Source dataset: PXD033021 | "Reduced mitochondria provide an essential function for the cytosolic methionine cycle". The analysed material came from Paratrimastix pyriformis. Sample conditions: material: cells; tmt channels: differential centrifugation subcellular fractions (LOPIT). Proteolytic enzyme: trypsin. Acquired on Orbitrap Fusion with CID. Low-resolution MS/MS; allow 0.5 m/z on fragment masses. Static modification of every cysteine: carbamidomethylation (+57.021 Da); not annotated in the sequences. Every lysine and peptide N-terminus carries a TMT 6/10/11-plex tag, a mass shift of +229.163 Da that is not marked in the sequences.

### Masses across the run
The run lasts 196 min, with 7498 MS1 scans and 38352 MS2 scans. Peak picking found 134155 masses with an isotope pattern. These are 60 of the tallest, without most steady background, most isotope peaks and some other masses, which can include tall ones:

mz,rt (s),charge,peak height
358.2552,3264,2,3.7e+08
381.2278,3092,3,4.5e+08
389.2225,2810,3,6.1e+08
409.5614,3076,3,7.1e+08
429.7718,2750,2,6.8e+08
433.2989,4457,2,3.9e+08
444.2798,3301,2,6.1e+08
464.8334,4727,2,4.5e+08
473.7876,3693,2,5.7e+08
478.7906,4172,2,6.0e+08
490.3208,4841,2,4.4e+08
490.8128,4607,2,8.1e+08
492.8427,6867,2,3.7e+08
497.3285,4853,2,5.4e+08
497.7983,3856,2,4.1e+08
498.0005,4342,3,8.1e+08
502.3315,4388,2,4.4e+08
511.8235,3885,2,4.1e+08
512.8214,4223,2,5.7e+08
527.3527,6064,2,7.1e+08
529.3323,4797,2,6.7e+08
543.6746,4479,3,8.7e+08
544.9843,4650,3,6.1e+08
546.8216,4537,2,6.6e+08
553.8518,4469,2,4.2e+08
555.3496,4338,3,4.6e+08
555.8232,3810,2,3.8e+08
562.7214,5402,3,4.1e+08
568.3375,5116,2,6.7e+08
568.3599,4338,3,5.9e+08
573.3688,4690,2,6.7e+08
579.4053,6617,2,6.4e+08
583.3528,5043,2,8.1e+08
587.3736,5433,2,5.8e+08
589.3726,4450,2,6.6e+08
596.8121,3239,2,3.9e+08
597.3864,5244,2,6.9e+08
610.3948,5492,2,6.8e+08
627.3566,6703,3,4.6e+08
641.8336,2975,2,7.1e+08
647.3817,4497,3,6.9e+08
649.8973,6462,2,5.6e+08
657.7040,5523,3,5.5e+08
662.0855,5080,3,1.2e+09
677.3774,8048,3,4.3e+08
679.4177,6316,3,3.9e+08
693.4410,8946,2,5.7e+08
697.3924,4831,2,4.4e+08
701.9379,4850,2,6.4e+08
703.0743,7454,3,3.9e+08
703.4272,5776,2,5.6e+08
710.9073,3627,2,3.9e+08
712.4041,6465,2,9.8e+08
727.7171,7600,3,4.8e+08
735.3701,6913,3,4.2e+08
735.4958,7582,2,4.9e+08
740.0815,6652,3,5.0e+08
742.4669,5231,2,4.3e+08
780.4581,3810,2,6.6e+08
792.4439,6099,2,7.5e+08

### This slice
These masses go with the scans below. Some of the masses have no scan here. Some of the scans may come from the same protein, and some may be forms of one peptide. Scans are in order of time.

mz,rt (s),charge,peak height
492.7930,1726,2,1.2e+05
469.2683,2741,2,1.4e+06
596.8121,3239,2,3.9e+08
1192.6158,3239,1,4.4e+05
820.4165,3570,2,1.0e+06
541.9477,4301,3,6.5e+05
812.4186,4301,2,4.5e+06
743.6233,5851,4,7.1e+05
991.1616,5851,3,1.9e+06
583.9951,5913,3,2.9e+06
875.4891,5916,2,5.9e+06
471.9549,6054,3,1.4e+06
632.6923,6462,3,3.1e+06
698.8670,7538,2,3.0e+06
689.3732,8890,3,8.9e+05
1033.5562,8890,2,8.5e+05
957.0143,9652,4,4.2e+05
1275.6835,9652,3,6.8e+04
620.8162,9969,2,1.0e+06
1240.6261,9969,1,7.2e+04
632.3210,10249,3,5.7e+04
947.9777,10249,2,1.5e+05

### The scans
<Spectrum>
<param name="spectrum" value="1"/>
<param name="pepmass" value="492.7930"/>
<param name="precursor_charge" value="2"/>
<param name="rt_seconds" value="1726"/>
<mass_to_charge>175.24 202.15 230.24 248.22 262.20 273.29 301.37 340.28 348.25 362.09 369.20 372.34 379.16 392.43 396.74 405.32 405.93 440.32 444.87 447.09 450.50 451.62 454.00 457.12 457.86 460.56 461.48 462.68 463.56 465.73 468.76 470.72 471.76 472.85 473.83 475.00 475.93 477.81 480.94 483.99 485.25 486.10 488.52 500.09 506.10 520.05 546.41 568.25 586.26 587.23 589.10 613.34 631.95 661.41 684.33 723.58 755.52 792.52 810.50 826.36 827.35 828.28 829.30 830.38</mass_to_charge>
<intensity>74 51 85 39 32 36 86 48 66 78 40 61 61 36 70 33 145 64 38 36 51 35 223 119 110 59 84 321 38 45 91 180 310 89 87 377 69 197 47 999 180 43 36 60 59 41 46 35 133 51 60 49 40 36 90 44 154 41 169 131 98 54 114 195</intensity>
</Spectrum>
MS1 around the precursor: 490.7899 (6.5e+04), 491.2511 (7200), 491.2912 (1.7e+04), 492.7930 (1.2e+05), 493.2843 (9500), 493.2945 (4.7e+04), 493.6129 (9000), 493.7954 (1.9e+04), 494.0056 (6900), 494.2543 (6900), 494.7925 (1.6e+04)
Interpreted peaks:
m/z 175.24: y1 +R
m/z 262.20: y2 +S
m/z 500.09: y4 +TH
m/z 613.34: y5 +L
m/z 684.33: y6 +A
m/z 301.37: b1 +A
m/z 372.34: b2 +A
m/z 485.25: b3 +L
m/z 586.26: b4 +T
m/z 723.58: b5 +H
m/z 810.50: b6 +S
m/z 405.93: b6^2
m/z 568.25: b4-H2O
m/z 792.52: b6-H2O
m/z 273.29: a1
m/z 457.12: a3
m/z 483.99: parent-H2O^2
m/z 486.10: b3 isotope
m/z 587.23: b4 isotope
Best match: AALTHSR (prob. 98%)

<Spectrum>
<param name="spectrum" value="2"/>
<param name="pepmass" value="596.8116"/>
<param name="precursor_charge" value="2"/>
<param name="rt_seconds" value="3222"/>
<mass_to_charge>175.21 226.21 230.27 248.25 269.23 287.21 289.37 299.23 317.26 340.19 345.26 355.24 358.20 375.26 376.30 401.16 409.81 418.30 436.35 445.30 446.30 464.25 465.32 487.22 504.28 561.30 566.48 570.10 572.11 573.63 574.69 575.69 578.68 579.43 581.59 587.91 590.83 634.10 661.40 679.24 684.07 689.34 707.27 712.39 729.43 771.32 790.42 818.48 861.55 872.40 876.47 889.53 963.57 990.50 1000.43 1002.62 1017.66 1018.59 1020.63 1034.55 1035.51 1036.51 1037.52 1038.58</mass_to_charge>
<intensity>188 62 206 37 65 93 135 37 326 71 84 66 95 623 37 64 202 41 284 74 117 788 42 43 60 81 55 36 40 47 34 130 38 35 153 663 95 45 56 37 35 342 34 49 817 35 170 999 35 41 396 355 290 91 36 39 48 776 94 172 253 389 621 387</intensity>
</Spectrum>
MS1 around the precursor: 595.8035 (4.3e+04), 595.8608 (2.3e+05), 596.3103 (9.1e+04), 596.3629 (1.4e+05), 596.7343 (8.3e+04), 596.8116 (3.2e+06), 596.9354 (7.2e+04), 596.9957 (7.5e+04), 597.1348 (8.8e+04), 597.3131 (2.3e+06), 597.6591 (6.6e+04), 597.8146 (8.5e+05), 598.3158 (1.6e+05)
Interpreted peaks:
m/z 175.21: y1 +R
m/z 375.26: y3 +AE
m/z 504.28: y4 +E
m/z 729.43: y6 +PQ
m/z 876.47: y7 +F
m/z 317.26: b1 +S
m/z 464.25: b2 +F
m/z 561.30: b3 +P
m/z 689.34: b4 +Q
m/z 818.48: b5 +E
m/z 889.53: b6 +A
m/z 1018.59: b7 +E
m/z 287.21: y2-NH3
m/z 358.20: y3-NH3
m/z 487.22: y4-NH3
m/z 712.39: y6-NH3
m/z 446.30: b2-H2O
m/z 872.40: b6-NH3
m/z 289.37: a1
m/z 436.35: a2
m/z 661.40: a4
m/z 861.55: a6
m/z 587.91: parent-H2O^2
m/z 376.30: y3 isotope
m/z 465.32: b2 isotope
Best match: SFPQEAER (prob. 99%)

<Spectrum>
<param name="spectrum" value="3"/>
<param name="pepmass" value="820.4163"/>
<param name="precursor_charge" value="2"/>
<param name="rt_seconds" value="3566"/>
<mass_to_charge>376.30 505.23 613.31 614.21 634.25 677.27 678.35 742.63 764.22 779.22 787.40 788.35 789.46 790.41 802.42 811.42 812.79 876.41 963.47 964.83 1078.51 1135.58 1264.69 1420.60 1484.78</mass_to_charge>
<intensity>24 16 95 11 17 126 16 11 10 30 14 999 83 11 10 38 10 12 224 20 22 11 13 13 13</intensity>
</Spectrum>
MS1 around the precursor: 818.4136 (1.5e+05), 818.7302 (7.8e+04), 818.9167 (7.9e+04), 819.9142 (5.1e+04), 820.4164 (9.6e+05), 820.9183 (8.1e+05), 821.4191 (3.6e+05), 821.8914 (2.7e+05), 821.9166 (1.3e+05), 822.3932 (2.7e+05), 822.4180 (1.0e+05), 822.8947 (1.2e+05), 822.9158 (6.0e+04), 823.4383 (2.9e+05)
Interpreted peaks:
m/z 376.30: y1 +K
m/z 505.23: y2 +E
m/z 634.25: y3 +E
m/z 963.47: y6 +SIE
m/z 1078.51: y7 +N(deam)
m/z 677.27: b5
m/z 764.22: b6 +S
m/z 811.42: parent-H2O^2
m/z 678.35: b5 isotope
Best match: GGM(ox)AN(deam)SIEEEK (prob. 99%)

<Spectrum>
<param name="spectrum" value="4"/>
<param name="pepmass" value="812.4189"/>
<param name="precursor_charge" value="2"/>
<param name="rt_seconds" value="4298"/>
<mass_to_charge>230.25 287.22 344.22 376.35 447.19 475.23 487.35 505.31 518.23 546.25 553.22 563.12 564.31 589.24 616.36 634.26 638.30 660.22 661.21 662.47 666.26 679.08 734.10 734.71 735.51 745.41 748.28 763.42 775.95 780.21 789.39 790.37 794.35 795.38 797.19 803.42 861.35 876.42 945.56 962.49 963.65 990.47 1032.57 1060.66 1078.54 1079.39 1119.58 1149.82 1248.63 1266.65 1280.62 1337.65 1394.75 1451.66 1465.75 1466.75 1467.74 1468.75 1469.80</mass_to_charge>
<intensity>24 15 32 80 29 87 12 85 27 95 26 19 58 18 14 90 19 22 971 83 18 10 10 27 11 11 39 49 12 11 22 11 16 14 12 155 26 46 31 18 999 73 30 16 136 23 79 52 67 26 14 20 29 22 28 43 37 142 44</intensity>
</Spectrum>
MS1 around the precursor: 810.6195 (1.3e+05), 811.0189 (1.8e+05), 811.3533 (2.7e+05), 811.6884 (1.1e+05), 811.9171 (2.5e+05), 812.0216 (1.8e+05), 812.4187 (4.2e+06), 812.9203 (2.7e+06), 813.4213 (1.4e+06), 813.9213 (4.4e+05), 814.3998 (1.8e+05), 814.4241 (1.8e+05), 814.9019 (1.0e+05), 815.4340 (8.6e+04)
Relative to scan 3, this peptide measures about 15.99 Da lighter. Shared peaks include scan 3's y1, y2, y3, y6 and y7. Shifted by that mass: that scan's b5 to 661.21, b6 to 748.28.
Interpreted peaks:
m/z 376.35: y1 +K
m/z 505.31: y2 +E
m/z 634.26: y3 +E
m/z 763.42: y4 +E
m/z 876.42: y5 +I
m/z 963.65: y6 +S
m/z 1078.54: y7 +N(deam)
m/z 344.22: b2 +GG
m/z 475.23: b3 +M
m/z 546.25: b4 +A
m/z 661.21: b5 +N(deam)
m/z 748.28: b6 +S
m/z 861.35: b7 +I
m/z 990.47: b8 +E
m/z 1119.58: b9 +E
m/z 1248.63: b10 +E
m/z 945.56: y6-H2O
m/z 447.19: a3
m/z 518.23: a4
m/z 803.42: parent-H2O^2
m/z 1079.39: y7 isotope
Best match: GGMAN(deam)SIEEEK (prob. 99%)

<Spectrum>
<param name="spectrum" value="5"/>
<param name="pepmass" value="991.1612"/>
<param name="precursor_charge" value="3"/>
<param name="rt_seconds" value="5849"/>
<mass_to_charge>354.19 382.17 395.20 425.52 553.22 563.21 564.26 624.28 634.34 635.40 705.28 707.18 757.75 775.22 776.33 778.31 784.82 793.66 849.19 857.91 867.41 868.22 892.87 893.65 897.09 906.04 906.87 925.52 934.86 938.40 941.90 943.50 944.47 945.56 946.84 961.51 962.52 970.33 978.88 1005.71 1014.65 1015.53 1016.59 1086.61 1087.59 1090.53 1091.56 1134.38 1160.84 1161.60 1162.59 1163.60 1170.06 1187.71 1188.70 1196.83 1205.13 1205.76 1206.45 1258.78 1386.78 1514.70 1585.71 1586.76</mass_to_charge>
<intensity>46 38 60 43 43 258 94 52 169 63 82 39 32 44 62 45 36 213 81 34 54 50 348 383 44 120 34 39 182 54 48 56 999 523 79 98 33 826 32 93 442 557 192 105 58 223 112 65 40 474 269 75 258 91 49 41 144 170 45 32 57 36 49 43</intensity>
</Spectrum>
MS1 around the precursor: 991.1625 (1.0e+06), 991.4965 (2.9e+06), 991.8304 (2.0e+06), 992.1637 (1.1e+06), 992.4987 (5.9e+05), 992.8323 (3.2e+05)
Interpreted peaks:
m/z 395.20: y4
m/z 563.21: y6 +PA
m/z 634.34: y7 +A
m/z 705.28: y8 +A
m/z 776.33: y9 +A
m/z 944.47: y11 +PA
m/z 1015.53: y12 +A
m/z 1086.61: y13 +A
m/z 1187.71: y14 +T
m/z 793.66: y18^2
m/z 906.04: y20^2 +PQ
m/z 961.51: b6
m/z 1090.53: b7 +E
m/z 1161.60: b8 +A
m/z 1514.70: b11 +PQQ
m/z 892.87: b14^2 +AQA
m/z 1014.65: b17^2 +TAA
m/z 1170.06: b21^2
m/z 1205.13: b22^2 +A
m/z 897.09: y20-H2O^2
m/z 970.33: b16-H2O^2
m/z 934.86: b15-H2O^2 or b15-NH3^2
m/z 1005.71: b17-H2O^2 or y22^2
m/z 564.26: y6 isotope
m/z 635.40: y7 isotope
m/z 945.56: y11 isotope
m/z 962.52: b6 isotope
m/z 1016.59: y12 isotope
m/z 1087.59: y13 isotope
m/z 1091.56: b7 isotope
m/z 1162.59: b8 isotope
m/z 1188.70: y14 isotope
Best match: QMATNWEAPQQAQATAAPAAAAPAPAAH (prob. 98%)

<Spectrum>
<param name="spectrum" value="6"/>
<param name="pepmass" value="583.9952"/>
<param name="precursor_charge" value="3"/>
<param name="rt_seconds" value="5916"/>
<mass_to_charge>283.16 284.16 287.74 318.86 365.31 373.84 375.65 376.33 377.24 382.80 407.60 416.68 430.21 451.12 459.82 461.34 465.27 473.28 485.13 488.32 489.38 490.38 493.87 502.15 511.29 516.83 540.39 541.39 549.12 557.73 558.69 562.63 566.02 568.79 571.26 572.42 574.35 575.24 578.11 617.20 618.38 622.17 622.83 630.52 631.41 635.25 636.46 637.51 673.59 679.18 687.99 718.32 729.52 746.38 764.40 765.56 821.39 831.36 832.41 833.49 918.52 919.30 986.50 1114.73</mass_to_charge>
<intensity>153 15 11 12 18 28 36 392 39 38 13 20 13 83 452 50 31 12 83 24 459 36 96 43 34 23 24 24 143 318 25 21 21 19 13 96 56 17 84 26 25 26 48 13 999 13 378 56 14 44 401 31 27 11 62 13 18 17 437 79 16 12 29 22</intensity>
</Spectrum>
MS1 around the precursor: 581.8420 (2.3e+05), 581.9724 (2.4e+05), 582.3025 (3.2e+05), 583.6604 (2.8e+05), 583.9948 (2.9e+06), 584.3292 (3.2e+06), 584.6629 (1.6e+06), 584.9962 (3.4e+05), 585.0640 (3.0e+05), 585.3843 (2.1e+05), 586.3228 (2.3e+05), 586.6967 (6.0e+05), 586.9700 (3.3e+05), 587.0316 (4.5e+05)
Interpreted peaks:
m/z 376.33: y1 +K
m/z 489.38: y2 +L
m/z 636.46: y3 +F
m/z 764.40: y4 +Q
m/z 382.80: y4^2
m/z 459.82: y6^2 +PG
m/z 516.83: y7^2 +N
m/z 461.34: b2 +CA
m/z 574.35: b3 +I
m/z 718.32: b5 +GS
m/z 832.41: b6 +N
m/z 465.27: b7^2 +P
m/z 986.50: b8 +G
m/z 493.87: b8^2
m/z 557.73: b9^2 +Q
m/z 687.99: b11^2 +FL
m/z 549.12: b9-H2O^2
m/z 485.13: b8-H2O^2 or b8-NH3^2
m/z 631.41: b4 or b10^2
m/z 578.11: parent-H2O^3
m/z 377.24: y1 isotope
m/z 490.38: y2 isotope
m/z 575.24: b3 isotope
m/z 637.51: y3 isotope
m/z 765.56: y4 isotope
m/z 833.49: b6 isotope
Best match: CAIGSNPGQFLK (prob. 99%)

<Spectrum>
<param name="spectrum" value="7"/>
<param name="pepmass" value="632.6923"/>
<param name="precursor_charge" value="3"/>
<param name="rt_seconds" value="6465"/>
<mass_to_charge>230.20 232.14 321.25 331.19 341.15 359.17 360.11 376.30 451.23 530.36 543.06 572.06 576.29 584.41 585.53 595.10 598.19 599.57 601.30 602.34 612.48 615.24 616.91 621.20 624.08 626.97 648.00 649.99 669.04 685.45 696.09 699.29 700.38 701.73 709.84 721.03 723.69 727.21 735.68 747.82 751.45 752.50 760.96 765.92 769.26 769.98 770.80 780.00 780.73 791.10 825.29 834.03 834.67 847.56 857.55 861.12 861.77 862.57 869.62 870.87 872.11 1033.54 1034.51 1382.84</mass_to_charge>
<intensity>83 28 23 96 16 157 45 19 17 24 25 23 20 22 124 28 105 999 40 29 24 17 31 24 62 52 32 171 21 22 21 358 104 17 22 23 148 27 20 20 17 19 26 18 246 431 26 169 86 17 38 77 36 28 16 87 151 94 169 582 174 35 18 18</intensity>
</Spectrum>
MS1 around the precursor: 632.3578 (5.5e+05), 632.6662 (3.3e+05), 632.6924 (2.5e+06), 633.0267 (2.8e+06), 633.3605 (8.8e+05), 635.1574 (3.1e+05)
Interpreted peaks:
m/z 451.23: y3 +LYR
m/z 598.19: y4 +F
m/z 727.21: y5 +E
m/z 543.06: y6^2 +K
m/z 599.57: y7^2 +L
m/z 685.45: y9^2 +GD
m/z 721.03: y10^2 +A
m/z 769.26: y11^2 +P
m/z 359.17: b1 +E
m/z 584.41: b4 +PAG
m/z 699.29: b5 +D
m/z 585.53: b7^2 +LK
m/z 649.99: b8^2 +E
m/z 723.69: b9^2 +F
m/z 780.00: b10^2 +L
m/z 861.77: b11^2 +Y
m/z 321.25: y2-NH3
m/z 648.00: y8-H2O^2
m/z 331.19: a1
m/z 626.97: parent-H2O^3
m/z 360.11: b1 isotope
m/z 700.38: b5 isotope
Best match: EPAGDLKEFLYR (prob. 99%)

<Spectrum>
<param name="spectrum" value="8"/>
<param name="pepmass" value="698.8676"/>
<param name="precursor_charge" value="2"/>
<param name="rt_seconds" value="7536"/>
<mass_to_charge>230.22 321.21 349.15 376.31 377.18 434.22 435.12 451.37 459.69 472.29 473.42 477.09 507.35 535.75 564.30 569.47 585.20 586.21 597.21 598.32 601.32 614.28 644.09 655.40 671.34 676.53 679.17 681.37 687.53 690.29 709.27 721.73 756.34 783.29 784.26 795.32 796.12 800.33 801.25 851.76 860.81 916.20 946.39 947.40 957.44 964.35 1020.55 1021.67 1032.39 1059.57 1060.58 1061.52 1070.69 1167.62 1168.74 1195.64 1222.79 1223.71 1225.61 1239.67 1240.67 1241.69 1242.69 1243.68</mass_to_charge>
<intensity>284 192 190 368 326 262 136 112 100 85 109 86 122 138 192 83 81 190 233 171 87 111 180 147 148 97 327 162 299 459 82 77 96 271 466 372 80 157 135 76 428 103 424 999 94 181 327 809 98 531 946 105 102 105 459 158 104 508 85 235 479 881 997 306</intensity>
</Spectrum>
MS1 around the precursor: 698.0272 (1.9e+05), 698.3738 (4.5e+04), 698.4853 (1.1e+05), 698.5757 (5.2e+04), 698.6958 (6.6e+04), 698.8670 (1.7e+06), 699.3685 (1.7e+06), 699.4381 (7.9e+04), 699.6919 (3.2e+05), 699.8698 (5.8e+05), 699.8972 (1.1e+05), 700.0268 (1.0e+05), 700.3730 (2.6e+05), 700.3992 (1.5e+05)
Interpreted peaks:
m/z 451.37: y3 +LYR
m/z 614.28: y4 +Y
m/z 800.33: y5 +W
m/z 1020.55: y7 +GY
m/z 434.22: b2 +FG
m/z 597.21: b3 +Y
m/z 783.29: b4 +W
m/z 946.39: b5 +Y
m/z 1059.57: b6 +L
m/z 321.21: y2-NH3
m/z 349.15: a1
m/z 569.47: a3
Best match: FGYWYLYR (prob. 99%)

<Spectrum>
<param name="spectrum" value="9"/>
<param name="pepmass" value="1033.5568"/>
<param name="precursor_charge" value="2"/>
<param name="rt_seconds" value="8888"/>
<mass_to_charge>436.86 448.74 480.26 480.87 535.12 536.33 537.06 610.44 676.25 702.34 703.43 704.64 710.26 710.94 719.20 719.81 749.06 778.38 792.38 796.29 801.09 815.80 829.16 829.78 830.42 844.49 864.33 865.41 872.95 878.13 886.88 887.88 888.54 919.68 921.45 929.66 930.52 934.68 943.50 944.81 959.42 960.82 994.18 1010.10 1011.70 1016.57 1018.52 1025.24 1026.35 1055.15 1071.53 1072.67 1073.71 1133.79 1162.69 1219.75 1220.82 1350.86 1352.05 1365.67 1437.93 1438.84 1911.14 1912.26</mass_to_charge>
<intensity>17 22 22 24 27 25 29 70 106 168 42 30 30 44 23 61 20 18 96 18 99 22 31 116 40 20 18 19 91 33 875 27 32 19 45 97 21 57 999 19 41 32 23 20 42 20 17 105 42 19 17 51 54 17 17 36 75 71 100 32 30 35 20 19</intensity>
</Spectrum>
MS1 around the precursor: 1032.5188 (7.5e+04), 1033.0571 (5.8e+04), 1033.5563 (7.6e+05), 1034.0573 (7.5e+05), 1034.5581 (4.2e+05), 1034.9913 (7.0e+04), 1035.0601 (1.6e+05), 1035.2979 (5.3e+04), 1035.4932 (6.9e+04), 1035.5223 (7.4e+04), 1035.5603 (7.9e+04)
Interpreted peaks:
m/z 702.34: b2 +KD
m/z 959.42: b5 +LGS
m/z 1072.67: b6 +I
m/z 1219.75: b7 +F
m/z 1350.86: b8 +M
m/z 676.25: b8^2
m/z 1437.93: b9 +S
m/z 801.09: b10^2 +Y
m/z 829.78: b11^2 +G
m/z 886.88: b12^2 +N
m/z 943.50: b13^2 +I
m/z 830.42: y7-NH3
m/z 844.49: a4
m/z 792.38: b10-NH3^2 or b10-H2O^2
m/z 703.43: b2 isotope
Best match: KDLGSIFMSYGNIY (prob. 99%)

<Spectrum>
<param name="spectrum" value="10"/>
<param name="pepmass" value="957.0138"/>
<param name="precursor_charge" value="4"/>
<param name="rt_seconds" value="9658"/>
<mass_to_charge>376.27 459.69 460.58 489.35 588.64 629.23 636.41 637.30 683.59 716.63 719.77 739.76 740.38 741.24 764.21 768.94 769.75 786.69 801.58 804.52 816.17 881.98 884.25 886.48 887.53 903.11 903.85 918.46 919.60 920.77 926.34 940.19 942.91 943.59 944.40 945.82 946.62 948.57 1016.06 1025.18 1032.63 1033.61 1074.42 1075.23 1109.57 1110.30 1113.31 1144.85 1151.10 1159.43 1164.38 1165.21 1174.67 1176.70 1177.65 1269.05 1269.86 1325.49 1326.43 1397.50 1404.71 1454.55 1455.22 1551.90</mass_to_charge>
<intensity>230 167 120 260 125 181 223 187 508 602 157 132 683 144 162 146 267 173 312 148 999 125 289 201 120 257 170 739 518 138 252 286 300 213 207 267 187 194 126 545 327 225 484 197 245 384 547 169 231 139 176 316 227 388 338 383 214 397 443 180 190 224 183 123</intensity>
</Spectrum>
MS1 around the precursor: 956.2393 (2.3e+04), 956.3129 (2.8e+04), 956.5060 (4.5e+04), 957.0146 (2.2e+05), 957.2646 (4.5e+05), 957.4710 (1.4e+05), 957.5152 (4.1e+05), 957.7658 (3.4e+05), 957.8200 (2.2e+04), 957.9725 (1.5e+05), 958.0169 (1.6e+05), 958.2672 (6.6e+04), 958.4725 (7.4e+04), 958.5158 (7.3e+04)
Against scan 6, the neutral mass is about 2075.06 Da heavier. Recurring here: scan 6's y1, y2 and y3.
Interpreted peaks:
m/z 376.27: y1 +K
m/z 489.35: y2 +L
m/z 636.41: y3 +F
m/z 918.46: y6 +PGQ
m/z 1032.63: y7 +N
m/z 1176.70: y9 +GS
m/z 1113.31: y19^2
m/z 719.77: b9^2
m/z 886.48: b12^2 +YGN
m/z 942.91: b13^2 +I
m/z 1074.42: b15^2 +YV
m/z 1109.57: b16^2 +A
m/z 1269.05: b19^2 +SCA
m/z 1325.49: b20^2 +I
m/z 1397.50: b22^2 +GS
m/z 1454.55: b23^2 +N
m/z 804.52: y5-NH3 or y13^2
m/z 919.60: y6 isotope
m/z 1033.61: y7 isotope
m/z 1177.65: y9 isotope
Best match: KDLGSIFMSYGNIYVASCAIGSNPGQFLK (prob. 99%)

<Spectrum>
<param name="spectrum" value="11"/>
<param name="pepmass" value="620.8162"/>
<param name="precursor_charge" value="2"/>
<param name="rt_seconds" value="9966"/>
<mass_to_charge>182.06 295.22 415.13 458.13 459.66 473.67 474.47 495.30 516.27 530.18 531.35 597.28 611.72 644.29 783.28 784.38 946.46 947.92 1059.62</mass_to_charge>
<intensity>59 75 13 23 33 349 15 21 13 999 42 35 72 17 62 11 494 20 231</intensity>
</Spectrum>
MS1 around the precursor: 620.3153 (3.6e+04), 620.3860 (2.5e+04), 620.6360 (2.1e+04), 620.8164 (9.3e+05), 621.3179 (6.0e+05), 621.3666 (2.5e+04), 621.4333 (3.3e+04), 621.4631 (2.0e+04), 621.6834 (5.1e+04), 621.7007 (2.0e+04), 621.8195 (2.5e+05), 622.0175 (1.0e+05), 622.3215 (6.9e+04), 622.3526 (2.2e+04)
Against scan 8, this peptide measures about 156.10 Da lighter. The peaks in common include that scan's b3, b4, b5 and b6. Moved by the same mass: that scan's y3 to 295.22 (y2 here), y4 to 458.13 (y3 here), y5 to 644.29 (y4 here).
Interpreted peaks:
m/z 182.06: y1 +Y
m/z 295.22: y2 +L
m/z 458.13: y3 +Y
m/z 644.29: y4 +W
m/z 597.28: b3 +FGY
m/z 783.28: b4 +W
m/z 946.46: b5 +Y
m/z 1059.62: b6 +L
m/z 611.72: parent-H2O^2
m/z 784.38: b4 isotope
Best match: FGYWYLY (prob. 99%)

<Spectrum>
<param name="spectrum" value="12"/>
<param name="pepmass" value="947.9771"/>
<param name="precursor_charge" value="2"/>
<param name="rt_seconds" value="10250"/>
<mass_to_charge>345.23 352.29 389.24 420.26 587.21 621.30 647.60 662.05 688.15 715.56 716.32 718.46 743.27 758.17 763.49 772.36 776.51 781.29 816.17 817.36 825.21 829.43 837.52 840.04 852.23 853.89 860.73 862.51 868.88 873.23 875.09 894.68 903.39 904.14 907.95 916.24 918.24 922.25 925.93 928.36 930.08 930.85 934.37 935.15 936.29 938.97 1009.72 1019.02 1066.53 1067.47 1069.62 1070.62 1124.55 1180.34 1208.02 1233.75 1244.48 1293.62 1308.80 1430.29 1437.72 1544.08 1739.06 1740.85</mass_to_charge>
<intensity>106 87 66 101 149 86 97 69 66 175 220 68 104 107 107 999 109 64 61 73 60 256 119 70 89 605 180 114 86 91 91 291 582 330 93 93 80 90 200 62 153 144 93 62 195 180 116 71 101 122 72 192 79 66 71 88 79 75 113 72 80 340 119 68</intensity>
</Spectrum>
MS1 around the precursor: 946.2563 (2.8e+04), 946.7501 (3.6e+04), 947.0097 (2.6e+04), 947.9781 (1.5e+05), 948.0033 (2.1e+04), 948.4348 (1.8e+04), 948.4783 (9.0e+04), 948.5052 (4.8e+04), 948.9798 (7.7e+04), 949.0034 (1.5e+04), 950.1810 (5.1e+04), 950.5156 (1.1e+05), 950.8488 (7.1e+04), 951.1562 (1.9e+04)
Interpreted peaks:
m/z 352.29: y3 +YVA
m/z 1293.62: y11
m/z 1437.72: y13 +GS
m/z 345.23: b1 +D
m/z 715.56: b5
m/z 862.51: b6 +F
m/z 1009.72: b7 +M(ox)
m/z 1544.08: b12
m/z 938.97: parent-H2O^2
Best match: DLGSIFM(ox)SYGNIYVA (prob. 90%)

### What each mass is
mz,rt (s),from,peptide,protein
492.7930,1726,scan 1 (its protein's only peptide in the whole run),AALTHSR,Uncharacterized protein (A0ABQ8UMB7) (rests on one peptide)
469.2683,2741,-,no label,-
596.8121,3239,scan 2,SFPQEAER,Pyruvate:ferredoxin oxidoreductase (A0ABQ8UHW7)
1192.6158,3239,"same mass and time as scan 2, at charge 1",SFPQEAER,Pyruvate:ferredoxin oxidoreductase (A0ABQ8UHW7)
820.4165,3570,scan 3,GGM(ox)AN(deam)SIEEEK,Pyruvate:ferredoxin oxidoreductase (A0ABQ8UHW7)
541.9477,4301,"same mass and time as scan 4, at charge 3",GGMAN(deam)SIEEEK,Pyruvate:ferredoxin oxidoreductase (A0ABQ8UHW7)
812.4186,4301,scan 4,GGMAN(deam)SIEEEK,Pyruvate:ferredoxin oxidoreductase (A0ABQ8UHW7)
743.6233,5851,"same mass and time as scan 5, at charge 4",QMATNWEAPQQAQATAAPAAAAPAPAAH,Pyruvate:ferredoxin oxidoreductase (A0ABQ8UHW7)
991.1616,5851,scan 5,QMATNWEAPQQAQATAAPAAAAPAPAAH,Pyruvate:ferredoxin oxidoreductase (A0ABQ8UHW7)
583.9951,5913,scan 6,CAIGSNPGQFLK,Pyruvate:ferredoxin oxidoreductase (A0ABQ8UHW7)
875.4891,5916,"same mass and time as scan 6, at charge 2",CAIGSNPGQFLK,Pyruvate:ferredoxin oxidoreductase (A0ABQ8UHW7)
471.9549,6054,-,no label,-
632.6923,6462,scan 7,EPAGDLKEFLYR,Pyruvate:ferredoxin oxidoreductase (A0ABQ8UHW7)
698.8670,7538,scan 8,FGYWYLYR,Pyruvate:ferredoxin oxidoreductase (A0ABQ8UHW7)
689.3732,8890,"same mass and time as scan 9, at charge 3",KDLGSIFMSYGNIY,Pyruvate:ferredoxin oxidoreductase (A0ABQ8UHW7)
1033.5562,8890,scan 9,KDLGSIFMSYGNIY,Pyruvate:ferredoxin oxidoreductase (A0ABQ8UHW7)
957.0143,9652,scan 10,KDLGSIFMSYGNIYVASCAIGSNPGQFLK,Pyruvate:ferredoxin oxidoreductase (A0ABQ8UHW7)
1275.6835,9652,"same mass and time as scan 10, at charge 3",KDLGSIFMSYGNIYVASCAIGSNPGQFLK,Pyruvate:ferredoxin oxidoreductase (A0ABQ8UHW7)
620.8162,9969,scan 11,FGYWYLY,Pyruvate:ferredoxin oxidoreductase (A0ABQ8UHW7)
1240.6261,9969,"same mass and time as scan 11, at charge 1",FGYWYLY,Pyruvate:ferredoxin oxidoreductase (A0ABQ8UHW7)
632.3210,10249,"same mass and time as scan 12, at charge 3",DLGSIFM(ox)SYGNIYVA,Pyruvate:ferredoxin oxidoreductase (A0ABQ8UHW7)
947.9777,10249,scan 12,DLGSIFM(ox)SYGNIYVA,Pyruvate:ferredoxin oxidoreductase (A0ABQ8UHW7)

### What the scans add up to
- Scans 2, 3, 4, 5, 6, 7, 8, 9, 10, 11 and 12: 10 peptides of Pyruvate:ferredoxin oxidoreductase (PAPYR_5359, A0ABQ8UHW7). These scans cover residues 1031-1059, 1086-1096, 1101-1108, 1127-1138, 1148-1155 and 1173-1200 of its 1200 residues.